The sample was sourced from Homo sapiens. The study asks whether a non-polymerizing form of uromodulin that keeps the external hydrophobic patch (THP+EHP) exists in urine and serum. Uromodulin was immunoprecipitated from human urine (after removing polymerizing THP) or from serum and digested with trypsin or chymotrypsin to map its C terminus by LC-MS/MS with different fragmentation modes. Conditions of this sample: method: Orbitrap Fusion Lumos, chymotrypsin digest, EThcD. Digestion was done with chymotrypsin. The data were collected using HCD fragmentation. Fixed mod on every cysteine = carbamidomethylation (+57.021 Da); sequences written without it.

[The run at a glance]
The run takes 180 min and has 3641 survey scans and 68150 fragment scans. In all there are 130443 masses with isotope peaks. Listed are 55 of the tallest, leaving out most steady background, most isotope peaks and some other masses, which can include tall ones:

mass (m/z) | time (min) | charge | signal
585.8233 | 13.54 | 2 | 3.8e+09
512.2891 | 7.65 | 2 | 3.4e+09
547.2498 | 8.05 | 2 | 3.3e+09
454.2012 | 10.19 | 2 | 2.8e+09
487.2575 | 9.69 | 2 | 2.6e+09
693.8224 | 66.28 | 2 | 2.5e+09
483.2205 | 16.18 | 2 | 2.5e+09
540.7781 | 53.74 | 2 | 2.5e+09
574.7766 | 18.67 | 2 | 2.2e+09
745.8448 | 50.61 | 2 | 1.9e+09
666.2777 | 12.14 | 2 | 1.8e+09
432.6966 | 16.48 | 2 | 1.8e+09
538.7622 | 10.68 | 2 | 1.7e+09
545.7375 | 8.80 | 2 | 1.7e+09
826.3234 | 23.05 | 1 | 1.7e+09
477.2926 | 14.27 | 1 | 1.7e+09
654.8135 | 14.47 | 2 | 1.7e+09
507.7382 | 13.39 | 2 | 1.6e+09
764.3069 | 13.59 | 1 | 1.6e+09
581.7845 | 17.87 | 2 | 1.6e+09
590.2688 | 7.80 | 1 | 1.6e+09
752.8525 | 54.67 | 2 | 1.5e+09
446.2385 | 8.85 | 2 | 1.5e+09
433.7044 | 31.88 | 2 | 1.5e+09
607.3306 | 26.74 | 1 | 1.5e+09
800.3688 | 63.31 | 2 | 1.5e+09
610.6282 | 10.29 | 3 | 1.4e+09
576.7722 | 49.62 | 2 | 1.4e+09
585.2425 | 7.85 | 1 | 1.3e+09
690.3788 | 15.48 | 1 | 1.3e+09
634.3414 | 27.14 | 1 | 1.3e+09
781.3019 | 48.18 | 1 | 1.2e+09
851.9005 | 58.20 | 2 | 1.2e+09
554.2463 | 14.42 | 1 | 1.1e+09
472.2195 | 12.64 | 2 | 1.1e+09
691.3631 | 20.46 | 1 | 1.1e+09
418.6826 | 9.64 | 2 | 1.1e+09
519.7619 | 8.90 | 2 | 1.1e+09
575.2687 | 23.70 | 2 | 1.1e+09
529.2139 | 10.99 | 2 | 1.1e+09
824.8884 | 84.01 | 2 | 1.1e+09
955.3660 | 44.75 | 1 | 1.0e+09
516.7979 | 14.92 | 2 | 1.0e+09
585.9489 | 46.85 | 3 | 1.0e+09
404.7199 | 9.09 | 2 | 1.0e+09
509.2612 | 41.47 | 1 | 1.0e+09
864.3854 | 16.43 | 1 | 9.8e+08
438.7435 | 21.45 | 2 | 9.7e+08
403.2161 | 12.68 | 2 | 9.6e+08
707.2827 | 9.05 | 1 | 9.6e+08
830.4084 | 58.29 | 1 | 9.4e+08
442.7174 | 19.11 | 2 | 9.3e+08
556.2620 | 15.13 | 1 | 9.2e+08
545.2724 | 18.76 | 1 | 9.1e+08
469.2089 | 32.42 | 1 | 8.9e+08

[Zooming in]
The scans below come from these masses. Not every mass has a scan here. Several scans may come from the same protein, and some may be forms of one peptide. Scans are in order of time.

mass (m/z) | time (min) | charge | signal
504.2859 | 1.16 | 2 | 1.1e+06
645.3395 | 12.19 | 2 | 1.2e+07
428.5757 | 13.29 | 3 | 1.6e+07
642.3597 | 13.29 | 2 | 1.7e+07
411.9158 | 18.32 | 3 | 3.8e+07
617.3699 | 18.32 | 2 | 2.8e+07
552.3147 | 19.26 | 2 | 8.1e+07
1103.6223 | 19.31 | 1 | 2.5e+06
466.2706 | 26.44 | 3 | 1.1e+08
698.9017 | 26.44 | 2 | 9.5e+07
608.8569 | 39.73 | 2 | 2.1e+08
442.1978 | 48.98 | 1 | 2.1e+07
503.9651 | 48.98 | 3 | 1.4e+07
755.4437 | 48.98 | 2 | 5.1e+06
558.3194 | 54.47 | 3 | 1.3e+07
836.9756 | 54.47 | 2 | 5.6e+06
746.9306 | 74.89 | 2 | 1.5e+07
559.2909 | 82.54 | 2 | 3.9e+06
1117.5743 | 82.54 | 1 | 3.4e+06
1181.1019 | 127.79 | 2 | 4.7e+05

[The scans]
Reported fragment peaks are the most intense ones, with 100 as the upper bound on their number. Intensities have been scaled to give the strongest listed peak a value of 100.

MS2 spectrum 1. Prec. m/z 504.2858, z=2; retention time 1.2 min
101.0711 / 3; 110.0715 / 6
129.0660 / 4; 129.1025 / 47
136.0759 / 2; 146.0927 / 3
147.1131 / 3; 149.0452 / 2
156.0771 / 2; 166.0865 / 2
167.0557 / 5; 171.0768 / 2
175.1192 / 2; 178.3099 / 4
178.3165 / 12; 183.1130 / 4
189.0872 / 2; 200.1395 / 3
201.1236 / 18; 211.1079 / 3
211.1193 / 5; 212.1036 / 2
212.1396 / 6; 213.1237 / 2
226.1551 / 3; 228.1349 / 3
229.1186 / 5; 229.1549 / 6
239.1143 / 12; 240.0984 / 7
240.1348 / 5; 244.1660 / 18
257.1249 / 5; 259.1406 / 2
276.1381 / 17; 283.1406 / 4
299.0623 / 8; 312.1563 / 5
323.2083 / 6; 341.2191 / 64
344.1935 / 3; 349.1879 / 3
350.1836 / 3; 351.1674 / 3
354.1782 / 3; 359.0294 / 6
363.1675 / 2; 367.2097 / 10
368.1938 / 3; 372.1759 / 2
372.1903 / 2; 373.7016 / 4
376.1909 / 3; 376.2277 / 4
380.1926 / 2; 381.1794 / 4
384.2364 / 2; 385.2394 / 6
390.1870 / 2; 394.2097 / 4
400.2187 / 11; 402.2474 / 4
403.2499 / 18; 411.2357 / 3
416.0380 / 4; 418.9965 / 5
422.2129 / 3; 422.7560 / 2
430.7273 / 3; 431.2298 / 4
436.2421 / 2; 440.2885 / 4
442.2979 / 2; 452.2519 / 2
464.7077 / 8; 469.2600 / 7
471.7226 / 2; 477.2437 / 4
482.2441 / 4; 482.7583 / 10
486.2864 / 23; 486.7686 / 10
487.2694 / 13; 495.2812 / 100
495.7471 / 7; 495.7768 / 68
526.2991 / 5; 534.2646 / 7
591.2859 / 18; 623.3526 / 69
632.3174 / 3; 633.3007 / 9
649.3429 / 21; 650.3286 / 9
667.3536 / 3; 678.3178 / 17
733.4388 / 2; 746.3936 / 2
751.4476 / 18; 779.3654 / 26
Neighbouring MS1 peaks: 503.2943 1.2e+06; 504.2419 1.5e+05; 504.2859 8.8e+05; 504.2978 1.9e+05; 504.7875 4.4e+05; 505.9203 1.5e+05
What it could be:
1. QQKPGQPPK - very strong, 99%
Peak labels: a1 = 101.0711, y1-H2O = 129.1025, y1 = 147.1131, y2-H2O = 226.1551, b2-H2O = 239.1143, b2-NH3 = 240.0984, y2 = 244.1660, b2 = 257.1249, internal PGQ = 283.1406, y3-H2O = 323.2083, y3 = 341.2191, b3-H2O = 367.2097, b3-NH3 = 368.1938, b7-H2O 2+ = 373.7016, y7 2+ = 376.2277, internal PGQP = 380.1926, internal QKPG = 411.2357, b8 2+ = 431.2298, y4-NH3 = 452.2519, internal PGQPP = 477.2437, precursor-H2O 2+ = 495.2812, precursor-NH3 2+ = 495.7768, y5 = 526.2991, y6 = 623.3526, b6-H2O = 649.3429, b6-NH3 = 650.3286, b6 = 667.3536, b7-H2O = 746.3936, y7 = 751.4476

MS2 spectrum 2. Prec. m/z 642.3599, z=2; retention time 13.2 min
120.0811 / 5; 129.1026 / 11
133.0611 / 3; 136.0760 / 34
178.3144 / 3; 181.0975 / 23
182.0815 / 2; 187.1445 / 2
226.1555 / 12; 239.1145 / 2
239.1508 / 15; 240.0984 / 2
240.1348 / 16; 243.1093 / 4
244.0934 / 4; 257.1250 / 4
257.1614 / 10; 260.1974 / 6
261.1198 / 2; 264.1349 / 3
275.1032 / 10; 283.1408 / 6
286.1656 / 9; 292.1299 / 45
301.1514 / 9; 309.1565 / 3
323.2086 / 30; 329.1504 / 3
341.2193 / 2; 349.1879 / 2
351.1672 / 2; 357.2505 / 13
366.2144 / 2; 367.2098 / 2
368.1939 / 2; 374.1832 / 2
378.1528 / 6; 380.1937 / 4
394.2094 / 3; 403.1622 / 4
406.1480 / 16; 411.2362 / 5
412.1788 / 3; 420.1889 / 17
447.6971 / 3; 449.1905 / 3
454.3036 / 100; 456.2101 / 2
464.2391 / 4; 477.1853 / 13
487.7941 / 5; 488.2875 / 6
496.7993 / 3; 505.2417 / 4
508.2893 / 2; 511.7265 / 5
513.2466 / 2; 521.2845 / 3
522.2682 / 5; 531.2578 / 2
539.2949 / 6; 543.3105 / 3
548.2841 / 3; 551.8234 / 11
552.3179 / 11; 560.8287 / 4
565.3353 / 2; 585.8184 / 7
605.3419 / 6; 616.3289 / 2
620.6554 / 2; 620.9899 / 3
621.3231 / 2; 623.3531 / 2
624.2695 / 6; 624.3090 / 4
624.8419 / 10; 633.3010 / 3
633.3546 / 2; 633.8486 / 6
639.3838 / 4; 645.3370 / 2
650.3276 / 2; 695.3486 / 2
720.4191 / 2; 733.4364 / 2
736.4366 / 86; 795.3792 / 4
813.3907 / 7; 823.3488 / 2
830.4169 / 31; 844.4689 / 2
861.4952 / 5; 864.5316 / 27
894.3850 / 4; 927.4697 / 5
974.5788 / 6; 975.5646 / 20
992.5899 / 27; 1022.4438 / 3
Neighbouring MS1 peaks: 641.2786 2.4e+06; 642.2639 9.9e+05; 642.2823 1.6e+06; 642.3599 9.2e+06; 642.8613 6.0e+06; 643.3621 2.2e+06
What it could be:
1. YQQKPGQPPKL - very strong, 99%
Peak labels: Y immonium = 136.0760, internal KP = 226.1555, internal QQ = 257.1250, internal QK = 257.1614, y2 = 260.1974, a2 = 264.1349, b2-NH3 = 275.1032, internal PGQ = 283.1408, b2 = 292.1299, internal PPK = 323.2086, y3 = 357.2505, internal PGQP = 380.1937, b3-NH3 = 403.1622, internal QKPG = 411.2362, b3 = 420.1889, y4 = 454.3036, b8 2+ = 464.2391, y9-NH3 2+ = 488.2875, y9 2+ = 496.7993, b4-NH3 = 531.2578, b4 = 548.2841, y10-NH3 2+ = 552.3179, y10 2+ = 560.8287, y5-NH3 = 565.3353, internal PGQPPK = 605.3419, precursor-H2O 2+ = 633.3546, precursor-NH3 2+ = 633.8486, y6 = 639.3838, b5 = 645.3370, y7 = 736.4366, b7-NH3 = 813.3907, b7 = 830.4169, y8 = 864.5316, b8 = 927.4697, y9-NH3 = 975.5646, y9 = 992.5899

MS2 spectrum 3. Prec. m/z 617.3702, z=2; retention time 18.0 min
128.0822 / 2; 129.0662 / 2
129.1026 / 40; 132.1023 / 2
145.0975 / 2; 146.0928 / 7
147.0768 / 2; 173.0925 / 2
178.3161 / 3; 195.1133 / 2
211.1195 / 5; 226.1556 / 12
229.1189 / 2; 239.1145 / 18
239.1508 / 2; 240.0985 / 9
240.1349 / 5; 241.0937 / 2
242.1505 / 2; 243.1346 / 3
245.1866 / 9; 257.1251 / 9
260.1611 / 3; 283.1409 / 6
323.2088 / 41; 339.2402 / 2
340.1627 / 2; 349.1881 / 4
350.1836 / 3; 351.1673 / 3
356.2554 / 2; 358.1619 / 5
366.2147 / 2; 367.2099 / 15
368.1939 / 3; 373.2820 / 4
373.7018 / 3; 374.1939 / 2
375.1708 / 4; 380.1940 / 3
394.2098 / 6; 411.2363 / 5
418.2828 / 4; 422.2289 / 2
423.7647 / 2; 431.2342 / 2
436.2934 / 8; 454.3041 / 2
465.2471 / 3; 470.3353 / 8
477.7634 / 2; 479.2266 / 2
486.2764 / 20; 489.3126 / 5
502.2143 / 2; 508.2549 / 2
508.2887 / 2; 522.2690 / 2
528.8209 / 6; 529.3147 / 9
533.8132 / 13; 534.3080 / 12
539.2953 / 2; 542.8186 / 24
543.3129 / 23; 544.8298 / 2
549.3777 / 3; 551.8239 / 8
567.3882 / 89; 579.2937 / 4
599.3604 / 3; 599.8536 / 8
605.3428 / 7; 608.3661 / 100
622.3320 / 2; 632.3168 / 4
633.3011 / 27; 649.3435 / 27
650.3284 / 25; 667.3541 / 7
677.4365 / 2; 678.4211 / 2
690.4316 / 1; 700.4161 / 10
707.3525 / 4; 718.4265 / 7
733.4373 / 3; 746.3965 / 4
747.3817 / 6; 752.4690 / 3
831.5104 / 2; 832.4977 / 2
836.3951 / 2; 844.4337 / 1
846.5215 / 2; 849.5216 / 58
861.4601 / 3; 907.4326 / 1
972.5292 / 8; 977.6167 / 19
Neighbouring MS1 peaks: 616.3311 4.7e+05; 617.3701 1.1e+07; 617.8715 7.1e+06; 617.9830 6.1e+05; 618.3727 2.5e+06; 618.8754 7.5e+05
Relative to scan 1, the neutral mass is about 226.17 Da heavier. The peaks in common include that scan's b2, b6 and b8 2+. Moved by the same mass: scan 1's y1 to 373.2820 (y3 here), y2 to 470.3353 (y4 here), y3 to 567.3882 (y5 here), y5 to 752.4690 (y7 here), y6 to 849.5216 (y8 here).
What it could be:
1. QQKPGQPPKLL - very strong, 99%
Peak labels: y1 = 132.1023, internal PP = 195.1133, internal KP = 226.1556, b2-H2O = 239.1145, b2-NH3 = 240.0985, y2 = 245.1866, b2 = 257.1251, internal PGQ = 283.1409, internal PPK = 323.2088, internal PKL = 339.2402, y3-NH3 = 356.2554, b3-H2O = 367.2099, b3-NH3 = 368.1939, y3 = 373.2820, b7-H2O 2+ = 373.7018, b7-NH3 2+ = 374.1939, internal PGQP = 380.1940, internal QKPG = 411.2363, b8-H2O 2+ = 422.2289, b8 2+ = 431.2342, internal PPKL = 436.2934, b4-NH3 = 465.2471, y4 = 470.3353, b9-H2O 2+ = 486.2764, y9 2+ = 489.3126, b5-NH3 = 522.2690, b5 = 539.2953, b10-H2O 2+ = 542.8186, b10-NH3 2+ = 543.3129, y10-NH3 2+ = 544.8298, b10 2+ = 551.8239, y5 = 567.3882, internal PGQPPK = 605.3428, precursor-H2O 2+ = 608.3661, b6-H2O = 649.3435, b6-NH3 = 650.3284, b6 = 667.3541, y6-NH3 = 678.4211, b7-H2O = 746.3965, b7-NH3 = 747.3817, y7 = 752.4690, y8-NH3 = 832.4977, b8-NH3 = 844.4337, y8 = 849.5216, b8 = 861.4601, b9-NH3 = 972.5292, y9 = 977.6167

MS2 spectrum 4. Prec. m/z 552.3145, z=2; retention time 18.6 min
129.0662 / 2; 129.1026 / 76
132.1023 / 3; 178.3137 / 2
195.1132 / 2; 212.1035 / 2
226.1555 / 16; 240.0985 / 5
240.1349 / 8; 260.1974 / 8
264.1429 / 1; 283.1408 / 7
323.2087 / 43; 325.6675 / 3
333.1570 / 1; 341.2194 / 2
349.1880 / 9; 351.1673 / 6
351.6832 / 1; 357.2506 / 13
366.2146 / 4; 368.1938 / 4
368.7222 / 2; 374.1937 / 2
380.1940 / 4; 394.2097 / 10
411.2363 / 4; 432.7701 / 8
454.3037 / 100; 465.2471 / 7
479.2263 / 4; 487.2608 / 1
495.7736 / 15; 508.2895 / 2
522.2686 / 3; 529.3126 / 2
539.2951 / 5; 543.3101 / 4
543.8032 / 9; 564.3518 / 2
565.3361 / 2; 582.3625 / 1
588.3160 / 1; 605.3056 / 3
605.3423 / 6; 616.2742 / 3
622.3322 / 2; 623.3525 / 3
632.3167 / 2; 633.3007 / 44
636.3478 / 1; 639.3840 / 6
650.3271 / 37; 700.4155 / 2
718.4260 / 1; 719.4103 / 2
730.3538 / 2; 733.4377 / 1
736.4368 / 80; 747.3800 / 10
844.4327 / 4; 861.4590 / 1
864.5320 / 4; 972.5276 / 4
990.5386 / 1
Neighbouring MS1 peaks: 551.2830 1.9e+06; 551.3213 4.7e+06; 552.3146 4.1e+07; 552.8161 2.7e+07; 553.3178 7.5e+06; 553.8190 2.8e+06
Compared with scan 2, this peptide measures about 180.09 Da lighter. Recurring here: scan 2's y2, y3, y4, y6, y7 and y8. Shifted by that mass: scan 2's b3 to 240.0985 (b2 here), b4 to 368.1938 (b3 here), b5 to 465.2471 (b4 here), b7 to 650.3271 (b6 here), b8 to 747.3800 (b7 here).
What it could be:
1. (pyro)-QQKPGQPPKL - very strong, 99%
Peak labels: y1 = 132.1023, internal PP = 195.1132, a2 = 212.1035, internal KP = 226.1555, b2 = 240.0985, y2 = 260.1974, internal PGQ = 283.1408, internal PPK = 323.2087, b6 2+ = 325.6675, b3-NH3 = 351.1673, y3 = 357.2506, b3 = 368.1938, y7 2+ = 368.7222, b7 2+ = 374.1937, internal PGQP = 380.1940, internal QKPG = 411.2363, y8 2+ = 432.7701, y4 = 454.3037, b4 = 465.2471, b5 = 522.2686, precursor-H2O 2+ = 543.3101, precursor-NH3 2+ = 543.8032, y5-NH3 = 565.3361, y5 = 582.3625, internal PGQPPK = 605.3423, a6 = 622.3322, b6-H2O = 632.3167, b6-NH3 = 633.3007, y6 = 639.3840, b6 = 650.3271, y7-NH3 = 719.4103, b7-NH3 = 730.3538, y7 = 736.4368, b7 = 747.3800, b8 = 844.4327, y8 = 864.5320, b9 = 972.5276

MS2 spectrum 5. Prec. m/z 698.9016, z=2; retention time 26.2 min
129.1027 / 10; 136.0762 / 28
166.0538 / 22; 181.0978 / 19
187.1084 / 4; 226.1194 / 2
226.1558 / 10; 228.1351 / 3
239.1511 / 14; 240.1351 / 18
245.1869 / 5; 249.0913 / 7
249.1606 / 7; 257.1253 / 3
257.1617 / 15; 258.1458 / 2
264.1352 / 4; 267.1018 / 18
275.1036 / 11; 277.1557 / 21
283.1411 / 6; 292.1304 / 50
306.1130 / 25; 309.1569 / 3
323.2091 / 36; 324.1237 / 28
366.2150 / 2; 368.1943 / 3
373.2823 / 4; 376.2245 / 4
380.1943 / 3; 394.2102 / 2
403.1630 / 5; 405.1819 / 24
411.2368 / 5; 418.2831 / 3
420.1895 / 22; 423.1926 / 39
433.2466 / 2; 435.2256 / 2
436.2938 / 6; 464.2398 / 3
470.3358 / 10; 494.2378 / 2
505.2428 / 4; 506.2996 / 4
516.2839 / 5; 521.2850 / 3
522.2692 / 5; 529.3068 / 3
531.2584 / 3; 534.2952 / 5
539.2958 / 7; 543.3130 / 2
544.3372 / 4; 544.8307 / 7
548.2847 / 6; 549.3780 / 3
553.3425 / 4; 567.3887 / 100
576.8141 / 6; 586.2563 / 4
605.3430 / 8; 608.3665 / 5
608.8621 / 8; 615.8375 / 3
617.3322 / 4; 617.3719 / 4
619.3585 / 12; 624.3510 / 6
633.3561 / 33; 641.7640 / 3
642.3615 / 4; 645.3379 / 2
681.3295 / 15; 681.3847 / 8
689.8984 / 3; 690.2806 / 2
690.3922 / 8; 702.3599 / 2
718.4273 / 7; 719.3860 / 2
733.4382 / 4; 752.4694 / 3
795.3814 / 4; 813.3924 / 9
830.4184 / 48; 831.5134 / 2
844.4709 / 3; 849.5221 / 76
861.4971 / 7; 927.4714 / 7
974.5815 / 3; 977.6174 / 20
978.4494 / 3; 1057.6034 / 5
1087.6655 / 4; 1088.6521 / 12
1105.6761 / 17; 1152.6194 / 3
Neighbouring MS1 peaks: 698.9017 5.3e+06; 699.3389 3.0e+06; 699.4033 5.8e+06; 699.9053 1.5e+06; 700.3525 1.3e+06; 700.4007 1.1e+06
Relative to scan 2, the neutral mass is about 113.08 Da heavier. Recurring here: that scan's b2, b3, b4, b5, b7, b8 and b8 2+. Shifted by that mass: that scan's y2 to 373.2823 (y3 here), y3 to 470.3358 (y4 here), y4 to 567.3887 (y5 here), y6 to 752.4694 (y7 here), y7 to 849.5221 (y8 here).
What it could be:
1. YQQKPGQPPKLL - very strong, 99%
Peak labels: Y immonium = 136.0762, internal QP = 226.1194, internal KP = 226.1558, y2 = 245.1869, internal QQ = 257.1253, internal QK = 257.1617, a2 = 264.1352, b2-NH3 = 275.1036, internal PGQ = 283.1411, b2 = 292.1304, internal PPK = 323.2091, y3 = 373.2823, internal PGQP = 380.1943, b3-NH3 = 403.1630, internal QKPG = 411.2368, b3 = 420.1895, internal PPKL = 436.2938, b8 2+ = 464.2398, y4 = 470.3358, b4-NH3 = 531.2584, y10-NH3 2+ = 544.8307, b4 = 548.2847, y10 2+ = 553.3425, y5 = 567.3887, b10 2+ = 576.8141, internal PGQPPK = 605.3430, y11-NH3 2+ = 608.8621, y11 2+ = 617.3719, b11-H2O 2+ = 624.3510, b11 2+ = 633.3561, b5 = 645.3379, precursor-H2O 2+ = 689.8984, precursor-NH3 2+ = 690.3922, b6 = 702.3599, y7 = 752.4694, b7-NH3 = 813.3924, b7 = 830.4184, y8 = 849.5221, b8 = 927.4714, y9 = 977.6174, y10-NH3 = 1088.6521, y10 = 1105.6761, b10 = 1152.6194

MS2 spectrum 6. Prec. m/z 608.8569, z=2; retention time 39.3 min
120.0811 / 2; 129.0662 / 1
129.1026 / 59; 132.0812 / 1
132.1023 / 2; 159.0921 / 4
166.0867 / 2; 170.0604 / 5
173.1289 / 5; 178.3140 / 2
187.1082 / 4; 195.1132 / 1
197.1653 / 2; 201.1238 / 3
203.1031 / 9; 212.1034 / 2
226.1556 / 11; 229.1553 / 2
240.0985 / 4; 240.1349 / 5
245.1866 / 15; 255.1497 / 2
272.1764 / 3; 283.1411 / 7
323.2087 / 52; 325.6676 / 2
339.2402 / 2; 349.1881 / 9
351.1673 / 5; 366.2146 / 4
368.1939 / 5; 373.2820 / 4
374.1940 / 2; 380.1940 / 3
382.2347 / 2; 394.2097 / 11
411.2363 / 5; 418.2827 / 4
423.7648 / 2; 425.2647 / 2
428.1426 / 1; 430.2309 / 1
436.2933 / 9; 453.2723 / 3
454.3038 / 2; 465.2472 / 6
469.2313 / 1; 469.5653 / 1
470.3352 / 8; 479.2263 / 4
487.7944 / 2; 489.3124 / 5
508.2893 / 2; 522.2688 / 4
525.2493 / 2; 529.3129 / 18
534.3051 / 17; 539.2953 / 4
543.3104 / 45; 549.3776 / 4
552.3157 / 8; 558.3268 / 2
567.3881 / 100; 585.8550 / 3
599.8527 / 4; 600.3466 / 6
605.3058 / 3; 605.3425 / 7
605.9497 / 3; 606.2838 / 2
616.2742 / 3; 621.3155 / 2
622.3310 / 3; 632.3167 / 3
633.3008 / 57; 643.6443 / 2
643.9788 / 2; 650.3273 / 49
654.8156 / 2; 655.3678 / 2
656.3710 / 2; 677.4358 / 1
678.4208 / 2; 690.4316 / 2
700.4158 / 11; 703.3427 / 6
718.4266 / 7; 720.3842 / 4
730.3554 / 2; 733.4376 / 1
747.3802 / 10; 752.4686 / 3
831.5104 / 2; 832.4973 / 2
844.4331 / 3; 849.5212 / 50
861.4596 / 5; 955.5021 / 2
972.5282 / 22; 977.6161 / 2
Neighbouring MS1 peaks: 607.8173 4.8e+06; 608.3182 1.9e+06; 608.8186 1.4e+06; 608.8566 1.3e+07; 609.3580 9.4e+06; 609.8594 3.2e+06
Relative to scan 3, the neutral mass is about 17.03 Da lighter. The peaks in common include scan 3's y2, y3, y4, y5, y7, y8, y9 and y9 2+. Moved by the same mass, divided by the ion's charge: scan 3's b2 to 240.0985, b5 to 522.2688, b6 to 650.3273, b8 to 844.4331, b10 2+ to 543.3104.
What it could be:
1. (pyro)-QQKPGQPPKLL - very strong, 99%
Peak labels: y1 = 132.1023, internal PP = 195.1132, a2 = 212.1034, internal KP = 226.1556, b2 = 240.0985, y2 = 245.1866, internal PGQ = 283.1411, internal PPK = 323.2087, b6 2+ = 325.6676, internal PKL = 339.2402, b3-NH3 = 351.1673, b3 = 368.1939, y3 = 373.2820, b7 2+ = 374.1940, internal PGQP = 380.1940, internal QKPG = 411.2363, y8 2+ = 425.2647, internal PPKL = 436.2933, b4 = 465.2472, y4 = 470.3352, y9 2+ = 489.3124, b5 = 522.2688, b10-H2O 2+ = 534.3051, b10 2+ = 543.3104, y5 = 567.3881, precursor-H2O 2+ = 599.8527, precursor-NH3 2+ = 600.3466, internal PGQPPK = 605.3425, a6 = 622.3310, b6-H2O = 632.3167, b6-NH3 = 633.3008, b6 = 650.3273, y6-NH3 = 678.4208, b7-NH3 = 730.3554, b7 = 747.3802, y7 = 752.4686, y8-NH3 = 832.4973, b8 = 844.4331, y8 = 849.5212, b9-NH3 = 955.5021, b9 = 972.5282, y9 = 977.6161

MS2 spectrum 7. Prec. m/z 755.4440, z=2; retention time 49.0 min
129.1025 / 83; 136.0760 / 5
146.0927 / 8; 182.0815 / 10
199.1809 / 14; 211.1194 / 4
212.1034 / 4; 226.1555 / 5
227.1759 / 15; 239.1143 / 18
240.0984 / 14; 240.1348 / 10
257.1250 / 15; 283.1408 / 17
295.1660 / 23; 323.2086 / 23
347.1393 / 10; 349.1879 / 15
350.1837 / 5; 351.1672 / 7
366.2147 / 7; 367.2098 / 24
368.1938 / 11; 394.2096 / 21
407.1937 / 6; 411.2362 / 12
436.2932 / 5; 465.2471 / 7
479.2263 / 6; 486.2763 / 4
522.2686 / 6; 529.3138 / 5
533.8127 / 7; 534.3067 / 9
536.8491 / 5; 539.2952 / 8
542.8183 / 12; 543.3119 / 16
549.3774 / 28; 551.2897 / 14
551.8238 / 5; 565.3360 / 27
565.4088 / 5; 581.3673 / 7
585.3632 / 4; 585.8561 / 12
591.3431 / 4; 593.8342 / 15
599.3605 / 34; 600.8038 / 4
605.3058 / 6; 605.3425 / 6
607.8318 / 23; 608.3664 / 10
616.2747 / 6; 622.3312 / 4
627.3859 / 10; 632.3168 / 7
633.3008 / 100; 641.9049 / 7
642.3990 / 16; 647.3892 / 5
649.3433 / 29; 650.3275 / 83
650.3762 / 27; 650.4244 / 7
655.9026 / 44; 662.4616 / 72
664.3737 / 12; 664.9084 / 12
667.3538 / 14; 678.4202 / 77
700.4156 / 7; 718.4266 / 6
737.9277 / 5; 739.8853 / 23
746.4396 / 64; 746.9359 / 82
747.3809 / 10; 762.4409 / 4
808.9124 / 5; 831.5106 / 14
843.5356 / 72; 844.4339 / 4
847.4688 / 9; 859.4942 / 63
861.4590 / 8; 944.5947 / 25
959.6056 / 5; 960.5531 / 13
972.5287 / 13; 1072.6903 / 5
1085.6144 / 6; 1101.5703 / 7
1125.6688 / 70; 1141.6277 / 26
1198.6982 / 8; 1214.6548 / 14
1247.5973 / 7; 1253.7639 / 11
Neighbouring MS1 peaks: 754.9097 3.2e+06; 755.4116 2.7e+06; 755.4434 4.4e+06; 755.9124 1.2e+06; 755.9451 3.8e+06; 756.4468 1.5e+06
Compared with scan 3, the neutral mass is about 276.15 Da heavier. Shared peaks include that scan's b2, b5, b6, b8 and b10 2+. Moved by the same mass, divided by the ion's charge: that scan's y5 to 843.5356 (y7 here), y8 to 1125.6688 (y10 here), y9 to 1253.7639 (y11 here), y9 2+ to 627.3859 (y11 2+ here).
What it could be:
1. QQKPGQPPKLLIY - very strong, 99%
Peak labels: Y immonium = 136.0760, y1 = 182.0815, internal LL-CO = 199.1809, internal KP = 226.1555, internal LL = 227.1759, b2-H2O = 239.1143, b2-NH3 = 240.0984, b2 = 257.1250, internal PGQ = 283.1408, y2 = 295.1660, internal PPK = 323.2086, b3-H2O = 367.2098, b3-NH3 = 368.1938, internal QKPG = 411.2362, internal PPKL = 436.2932, b4-NH3 = 465.2471, b9-H2O 2+ = 486.2763, b5-NH3 = 522.2686, b5 = 539.2952, b10-H2O 2+ = 542.8183, b10-NH3 2+ = 543.3119, internal PPKLL = 549.3774, b10 2+ = 551.8238, internal PKLLI = 565.4088, b11-H2O 2+ = 599.3605, internal PGQPPK = 605.3425, b11 2+ = 608.3664, y11 2+ = 627.3859, b6-H2O = 649.3433, b6-NH3 = 650.3275, b12-H2O 2+ = 655.9026, internal PPKLLI = 662.4616, b12 2+ = 664.9084, b6 = 667.3538, precursor-H2O 2+ = 746.4396, precursor-NH3 2+ = 746.9359, b7-NH3 = 747.3809, y7 = 843.5356, b8-NH3 = 844.4339, b8 = 861.4590, b9-NH3 = 972.5287, b10-NH3 = 1085.6144, y10 = 1125.6688, b11-NH3 = 1198.6982, y11 = 1253.7639

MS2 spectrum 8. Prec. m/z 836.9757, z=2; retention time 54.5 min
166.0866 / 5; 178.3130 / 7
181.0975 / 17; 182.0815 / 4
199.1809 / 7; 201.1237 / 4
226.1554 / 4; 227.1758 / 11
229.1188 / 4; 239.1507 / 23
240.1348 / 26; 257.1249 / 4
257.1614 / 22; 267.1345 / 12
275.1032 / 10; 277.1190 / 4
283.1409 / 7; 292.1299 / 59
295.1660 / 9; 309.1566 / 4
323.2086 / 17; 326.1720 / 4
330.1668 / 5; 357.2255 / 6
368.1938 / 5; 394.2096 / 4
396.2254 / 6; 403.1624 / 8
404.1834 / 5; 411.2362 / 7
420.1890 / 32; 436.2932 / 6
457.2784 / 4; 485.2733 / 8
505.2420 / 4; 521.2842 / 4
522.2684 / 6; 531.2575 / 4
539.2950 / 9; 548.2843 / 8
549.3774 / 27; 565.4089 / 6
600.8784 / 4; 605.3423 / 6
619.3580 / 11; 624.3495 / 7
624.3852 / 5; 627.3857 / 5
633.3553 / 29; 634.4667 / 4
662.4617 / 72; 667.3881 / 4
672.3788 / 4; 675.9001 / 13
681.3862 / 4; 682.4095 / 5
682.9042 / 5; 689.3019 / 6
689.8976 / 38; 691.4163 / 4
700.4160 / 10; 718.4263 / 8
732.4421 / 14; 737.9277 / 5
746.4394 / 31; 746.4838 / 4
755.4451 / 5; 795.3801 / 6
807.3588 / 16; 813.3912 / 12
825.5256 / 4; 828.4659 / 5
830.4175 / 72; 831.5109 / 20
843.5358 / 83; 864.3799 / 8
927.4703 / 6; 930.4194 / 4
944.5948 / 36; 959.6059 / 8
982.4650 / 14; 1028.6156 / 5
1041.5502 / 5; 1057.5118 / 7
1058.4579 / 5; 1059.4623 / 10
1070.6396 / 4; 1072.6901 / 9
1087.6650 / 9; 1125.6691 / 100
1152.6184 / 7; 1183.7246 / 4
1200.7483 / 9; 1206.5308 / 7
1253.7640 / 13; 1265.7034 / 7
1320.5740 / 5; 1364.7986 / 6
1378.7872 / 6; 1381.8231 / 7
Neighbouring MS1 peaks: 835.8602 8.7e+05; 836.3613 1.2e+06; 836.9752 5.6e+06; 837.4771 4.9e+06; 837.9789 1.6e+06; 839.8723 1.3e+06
Compared with scan 7, the neutral mass is about 163.06 Da heavier. Recurring here: scan 7's y1, y2, y7, y10, y11 and y11 2+. Moved by the same mass, divided by the ion's charge: scan 7's b2 to 420.1890 (b3 here), b6 to 830.4175 (b7 here), b10 2+ to 633.3553 (b11 2+ here), b11 2+ to 689.8976 (b12 2+ here), b12 2+ to 746.4394 (b13 2+ here).
What it could be:
1. YQQKPGQPPKLLIY - very strong, 99%
Peak labels: y1 = 182.0815, internal LL-CO = 199.1809, internal KP = 226.1554, internal LL = 227.1758, internal QQ = 257.1249, internal QK = 257.1614, b2-NH3 = 275.1032, internal PGQ = 283.1409, b2 = 292.1299, y2 = 295.1660, internal PPK = 323.2086, b3-NH3 = 403.1624, internal QKPG = 411.2362, b3 = 420.1890, internal PPKL = 436.2932, b4-NH3 = 531.2575, b4 = 548.2843, internal PPKLL = 549.3774, internal PKLLI = 565.4089, internal PGQPPK = 605.3423, b11-H2O 2+ = 624.3495, y11 2+ = 627.3857, b11 2+ = 633.3553, internal PPKLLI = 662.4617, b12-NH3 2+ = 681.3862, y12-NH3 2+ = 682.9042, b12 2+ = 689.8976, y12 2+ = 691.4163, b13-NH3 2+ = 737.9277, b13 2+ = 746.4394, y6 = 746.4838, y13 2+ = 755.4451, b7-NH3 = 813.3912, precursor-NH3 2+ = 828.4659, b7 = 830.4175, y7 = 843.5358, b8 = 927.4703, y9 = 1028.6156, y10 = 1125.6691, b10 = 1152.6184, y11 = 1253.7640, b11 = 1265.7034, y12-NH3 = 1364.7986, b12 = 1378.7872, y12 = 1381.8231

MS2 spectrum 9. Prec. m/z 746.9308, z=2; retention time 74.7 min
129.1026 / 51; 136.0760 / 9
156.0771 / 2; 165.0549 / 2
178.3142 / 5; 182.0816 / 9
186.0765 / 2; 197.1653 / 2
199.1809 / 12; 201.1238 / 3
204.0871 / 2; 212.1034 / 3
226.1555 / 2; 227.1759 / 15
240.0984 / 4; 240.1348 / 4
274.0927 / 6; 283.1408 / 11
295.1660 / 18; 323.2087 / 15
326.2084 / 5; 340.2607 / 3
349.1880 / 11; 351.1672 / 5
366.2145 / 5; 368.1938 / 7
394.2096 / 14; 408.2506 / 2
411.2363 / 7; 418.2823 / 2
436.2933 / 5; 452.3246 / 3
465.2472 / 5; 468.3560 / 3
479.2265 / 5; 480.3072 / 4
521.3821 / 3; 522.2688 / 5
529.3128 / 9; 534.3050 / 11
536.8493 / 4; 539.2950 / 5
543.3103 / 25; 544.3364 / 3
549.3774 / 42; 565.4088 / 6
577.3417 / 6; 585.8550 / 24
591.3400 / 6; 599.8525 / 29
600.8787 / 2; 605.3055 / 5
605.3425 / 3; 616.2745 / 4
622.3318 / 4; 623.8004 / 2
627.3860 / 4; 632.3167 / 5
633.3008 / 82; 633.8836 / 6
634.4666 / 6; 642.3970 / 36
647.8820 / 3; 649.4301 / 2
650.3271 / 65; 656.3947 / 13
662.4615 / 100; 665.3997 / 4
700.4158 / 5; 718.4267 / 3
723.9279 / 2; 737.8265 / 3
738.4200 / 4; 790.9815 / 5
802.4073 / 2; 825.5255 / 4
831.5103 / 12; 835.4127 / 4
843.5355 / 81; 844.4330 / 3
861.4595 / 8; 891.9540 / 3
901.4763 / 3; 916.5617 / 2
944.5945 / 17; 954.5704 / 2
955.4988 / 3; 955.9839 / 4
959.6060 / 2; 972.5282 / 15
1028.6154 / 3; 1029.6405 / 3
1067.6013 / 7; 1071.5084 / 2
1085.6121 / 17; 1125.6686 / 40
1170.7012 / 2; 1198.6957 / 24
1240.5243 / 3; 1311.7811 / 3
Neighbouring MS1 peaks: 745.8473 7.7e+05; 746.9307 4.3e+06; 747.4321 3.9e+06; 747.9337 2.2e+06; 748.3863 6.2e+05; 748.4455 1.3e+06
Compared with scan 7, the neutral mass is about 17.03 Da lighter. Shared peaks include that scan's y1, y2, y7, y10 and y11 2+. Shifted by that mass, divided by the ion's charge: scan 7's b2 to 240.0984, b5 to 522.2688, b6 to 650.3271, b8 to 844.4330, b10 2+ to 543.3103.
What it could be:
1. (pyro)-QQKPGQPPKLLIY - very strong, 99%
Peak labels: Y immonium = 136.0760, y1 = 182.0816, internal LL-CO = 199.1809, a2 = 212.1034, internal KP = 226.1555, internal LL = 227.1759, b2 = 240.0984, internal PGQ = 283.1408, y2 = 295.1660, internal PPK = 323.2087, internal LLI = 340.2607, b3-NH3 = 351.1672, b3 = 368.1938, y3 = 408.2506, internal QKPG = 411.2363, internal PPKL = 436.2933, internal PKLL = 452.3246, b4 = 465.2472, internal KLLI = 468.3560, b5 = 522.2688, b10-H2O 2+ = 534.3050, b10 2+ = 543.3103, internal PPKLL = 549.3774, internal PKLLI = 565.4088, b11-NH3 2+ = 591.3400, b11 2+ = 599.8525, internal PGQPPK = 605.3425, a6 = 622.3318, y11 2+ = 627.3860, b6-H2O = 632.3167, b6-NH3 = 633.3008, b12-NH3 2+ = 647.8820, y5 = 649.4301, b6 = 650.3271, b12 2+ = 656.3947, internal PPKLLI = 662.4615, precursor-NH3 2+ = 738.4200, y7 = 843.5355, b8 = 844.4330, y8-NH3 = 954.5704, b9-NH3 = 955.4988, b9 = 972.5282, y9 = 1028.6154, b10-H2O = 1067.6013, b10 = 1085.6121, y10 = 1125.6686, a11 = 1170.7012, b11 = 1198.6957, b12 = 1311.7811

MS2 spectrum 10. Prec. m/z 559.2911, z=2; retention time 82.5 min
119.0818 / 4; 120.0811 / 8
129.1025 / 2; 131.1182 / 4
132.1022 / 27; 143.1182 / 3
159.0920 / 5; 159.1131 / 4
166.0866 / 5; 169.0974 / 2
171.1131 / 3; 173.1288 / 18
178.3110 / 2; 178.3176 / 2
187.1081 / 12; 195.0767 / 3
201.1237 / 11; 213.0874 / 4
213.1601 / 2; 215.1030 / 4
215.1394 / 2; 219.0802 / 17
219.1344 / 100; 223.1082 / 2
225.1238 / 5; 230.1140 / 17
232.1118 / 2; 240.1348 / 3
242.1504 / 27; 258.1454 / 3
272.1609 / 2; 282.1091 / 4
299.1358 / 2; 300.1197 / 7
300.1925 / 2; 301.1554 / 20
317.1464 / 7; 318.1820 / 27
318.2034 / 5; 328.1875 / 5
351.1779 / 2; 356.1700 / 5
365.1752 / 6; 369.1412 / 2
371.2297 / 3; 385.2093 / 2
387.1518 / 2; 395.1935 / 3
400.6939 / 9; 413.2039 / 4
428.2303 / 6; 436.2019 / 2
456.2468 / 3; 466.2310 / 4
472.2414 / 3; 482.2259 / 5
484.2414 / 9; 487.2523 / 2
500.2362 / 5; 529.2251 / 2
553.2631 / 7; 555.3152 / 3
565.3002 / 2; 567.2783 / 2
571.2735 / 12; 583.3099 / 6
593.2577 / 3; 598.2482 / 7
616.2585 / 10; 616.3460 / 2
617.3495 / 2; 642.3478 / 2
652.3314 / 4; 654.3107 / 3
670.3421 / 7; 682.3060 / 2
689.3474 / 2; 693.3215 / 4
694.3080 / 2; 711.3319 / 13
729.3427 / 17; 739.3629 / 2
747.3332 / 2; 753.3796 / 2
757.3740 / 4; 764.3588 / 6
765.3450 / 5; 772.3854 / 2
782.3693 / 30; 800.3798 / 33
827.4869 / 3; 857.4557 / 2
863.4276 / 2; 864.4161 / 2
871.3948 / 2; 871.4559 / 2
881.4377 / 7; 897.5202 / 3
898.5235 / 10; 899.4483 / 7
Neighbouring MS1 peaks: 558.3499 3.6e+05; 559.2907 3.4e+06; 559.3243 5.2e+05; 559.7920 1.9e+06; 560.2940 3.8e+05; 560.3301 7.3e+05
What it could be:
1. TQSPDSLAVSL - strong, 90%
2. SPDLSAGTAVSI - very weak, 10%
The fragments do not clearly separate these candidates.
Peak labels (best match): y1 = 132.1022, internal AV-CO = 143.1182, internal VS-CO = 159.1131, internal VS-H2O = 169.0974, internal AV = 171.1131, internal VS = 187.1081, y2-H2O = 201.1237, b2-NH3 = 213.0874, y2 = 219.1344, b2 = 230.1140, internal AVS-H2O = 240.1348, internal AVS = 258.1454, internal SLA = 272.1609, b3-H2O = 299.1358, b3-NH3 = 300.1197, y3-H2O = 300.1925, b3 = 317.1464, y3 = 318.2034, y4-H2O = 371.2297, internal SPDS = 387.1518, internal PDSL = 413.2039, internal PDSLA = 484.2414, b5 = 529.2251, internal PDSLAV = 583.3099, b6-H2O = 598.2482, b6 = 616.2585, b7-H2O = 711.3319, b7 = 729.3427, a8 = 772.3854, b8-H2O = 782.3693, b8 = 800.3798, a9 = 871.4559, b9-H2O = 881.4377, b9 = 899.4483

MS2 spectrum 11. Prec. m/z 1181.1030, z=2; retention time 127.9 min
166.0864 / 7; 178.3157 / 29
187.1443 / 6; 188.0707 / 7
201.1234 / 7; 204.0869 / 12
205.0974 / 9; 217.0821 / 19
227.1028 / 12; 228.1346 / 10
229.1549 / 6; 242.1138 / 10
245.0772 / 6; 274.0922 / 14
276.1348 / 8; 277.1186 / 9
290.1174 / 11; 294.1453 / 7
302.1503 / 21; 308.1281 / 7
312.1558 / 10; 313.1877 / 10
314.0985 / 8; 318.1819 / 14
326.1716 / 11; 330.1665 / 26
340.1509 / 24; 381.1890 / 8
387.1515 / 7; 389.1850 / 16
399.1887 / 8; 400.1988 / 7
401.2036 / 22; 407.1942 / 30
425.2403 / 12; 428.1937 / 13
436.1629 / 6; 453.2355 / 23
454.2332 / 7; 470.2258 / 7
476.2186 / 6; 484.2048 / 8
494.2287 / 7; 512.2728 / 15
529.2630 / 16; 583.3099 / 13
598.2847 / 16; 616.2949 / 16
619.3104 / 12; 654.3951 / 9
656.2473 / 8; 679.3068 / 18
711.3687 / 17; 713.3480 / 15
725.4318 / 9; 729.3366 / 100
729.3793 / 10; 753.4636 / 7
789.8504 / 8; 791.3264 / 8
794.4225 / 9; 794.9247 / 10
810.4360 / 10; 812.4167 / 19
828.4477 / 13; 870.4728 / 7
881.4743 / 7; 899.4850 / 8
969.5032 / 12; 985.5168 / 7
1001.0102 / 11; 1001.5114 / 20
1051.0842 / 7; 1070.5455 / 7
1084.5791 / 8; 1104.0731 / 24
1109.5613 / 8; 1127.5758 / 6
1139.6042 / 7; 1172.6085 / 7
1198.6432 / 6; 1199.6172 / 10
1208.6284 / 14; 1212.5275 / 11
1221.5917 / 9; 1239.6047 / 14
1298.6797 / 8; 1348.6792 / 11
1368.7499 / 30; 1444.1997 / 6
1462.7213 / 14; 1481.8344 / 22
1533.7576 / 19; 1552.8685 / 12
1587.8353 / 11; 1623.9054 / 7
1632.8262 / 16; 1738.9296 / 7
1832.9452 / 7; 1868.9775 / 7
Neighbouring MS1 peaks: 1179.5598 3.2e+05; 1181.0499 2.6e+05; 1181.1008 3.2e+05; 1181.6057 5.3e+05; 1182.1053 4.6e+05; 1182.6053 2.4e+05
What it could be:
1. SEIAQSIVANGKGILAADESVGTM - very strong, 99%
Peak labels: b2 = 217.0821, y3-H2O = 290.1174, y3 = 308.1281, b3-H2O = 312.1558, internal IAQ = 313.1877, b3 = 330.1665, internal AADE = 387.1515, y4-H2O = 389.1850, b4 = 401.2036, y4 = 407.1942, y5-H2O = 476.2186, y5 = 494.2287, b5 = 529.2630, b6-H2O = 598.2847, b6 = 616.2949, b7-H2O = 711.3687, b7 = 729.3793, y8-H2O = 791.3264, b8-H2O = 810.4360, b8 = 828.4477, b9-H2O = 881.4743, b9 = 899.4850, b20-NH3 2+ = 969.5032, b11 = 1070.5455, b12 = 1198.6432, y14 = 1348.6792, b14 = 1368.7499, y15 = 1462.7213, b15 = 1481.8344, y16 = 1533.7576, b16 = 1552.8685, b17 = 1623.9054, y17 = 1632.8262, b18 = 1738.9296, y19 = 1832.9452

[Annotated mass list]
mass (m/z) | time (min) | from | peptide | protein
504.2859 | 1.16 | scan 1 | QQKPGQPPK | IGKV4-1
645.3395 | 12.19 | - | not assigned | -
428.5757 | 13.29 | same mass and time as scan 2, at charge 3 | YQQKPGQPPKL | IGKV4-1
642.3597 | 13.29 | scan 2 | YQQKPGQPPKL | IGKV4-1
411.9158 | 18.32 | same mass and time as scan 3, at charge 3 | QQKPGQPPKLL | IGKV4-1
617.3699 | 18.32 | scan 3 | QQKPGQPPKLL | IGKV4-1
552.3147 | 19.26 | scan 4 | (pyro)-QQKPGQPPKL | IGKV4-1
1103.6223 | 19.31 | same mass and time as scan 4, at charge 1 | (pyro)-QQKPGQPPKL | IGKV4-1
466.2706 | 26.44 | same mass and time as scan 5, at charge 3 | YQQKPGQPPKLL | IGKV4-1
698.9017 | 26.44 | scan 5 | YQQKPGQPPKLL | IGKV4-1
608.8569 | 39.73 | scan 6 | (pyro)-QQKPGQPPKLL | IGKV4-1
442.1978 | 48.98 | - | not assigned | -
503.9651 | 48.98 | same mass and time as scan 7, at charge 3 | QQKPGQPPKLLIY | IGKV4-1
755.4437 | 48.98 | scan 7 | QQKPGQPPKLLIY | IGKV4-1
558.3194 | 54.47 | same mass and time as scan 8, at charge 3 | YQQKPGQPPKLLIY | IGKV4-1
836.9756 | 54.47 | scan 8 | YQQKPGQPPKLLIY | IGKV4-1
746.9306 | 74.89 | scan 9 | (pyro)-QQKPGQPPKLLIY | IGKV4-1
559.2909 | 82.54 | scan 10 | TQSPDSLAVSL | IGKV4-1
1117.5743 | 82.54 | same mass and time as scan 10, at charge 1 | TQSPDSLAVSL | IGKV4-1
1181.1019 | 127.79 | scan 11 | SEIAQSIVANGKGILAADESVGTM | ALDOB

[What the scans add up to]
- Scans 1, 2, 3, 4, 5, 6, 7, 8, 9 and 10: 8 peptides of Immunoglobulin kappa variable 4-1 (IGKV4-1, P06312). These scans cover residues 25-35 and 62-75 of its 121 residues.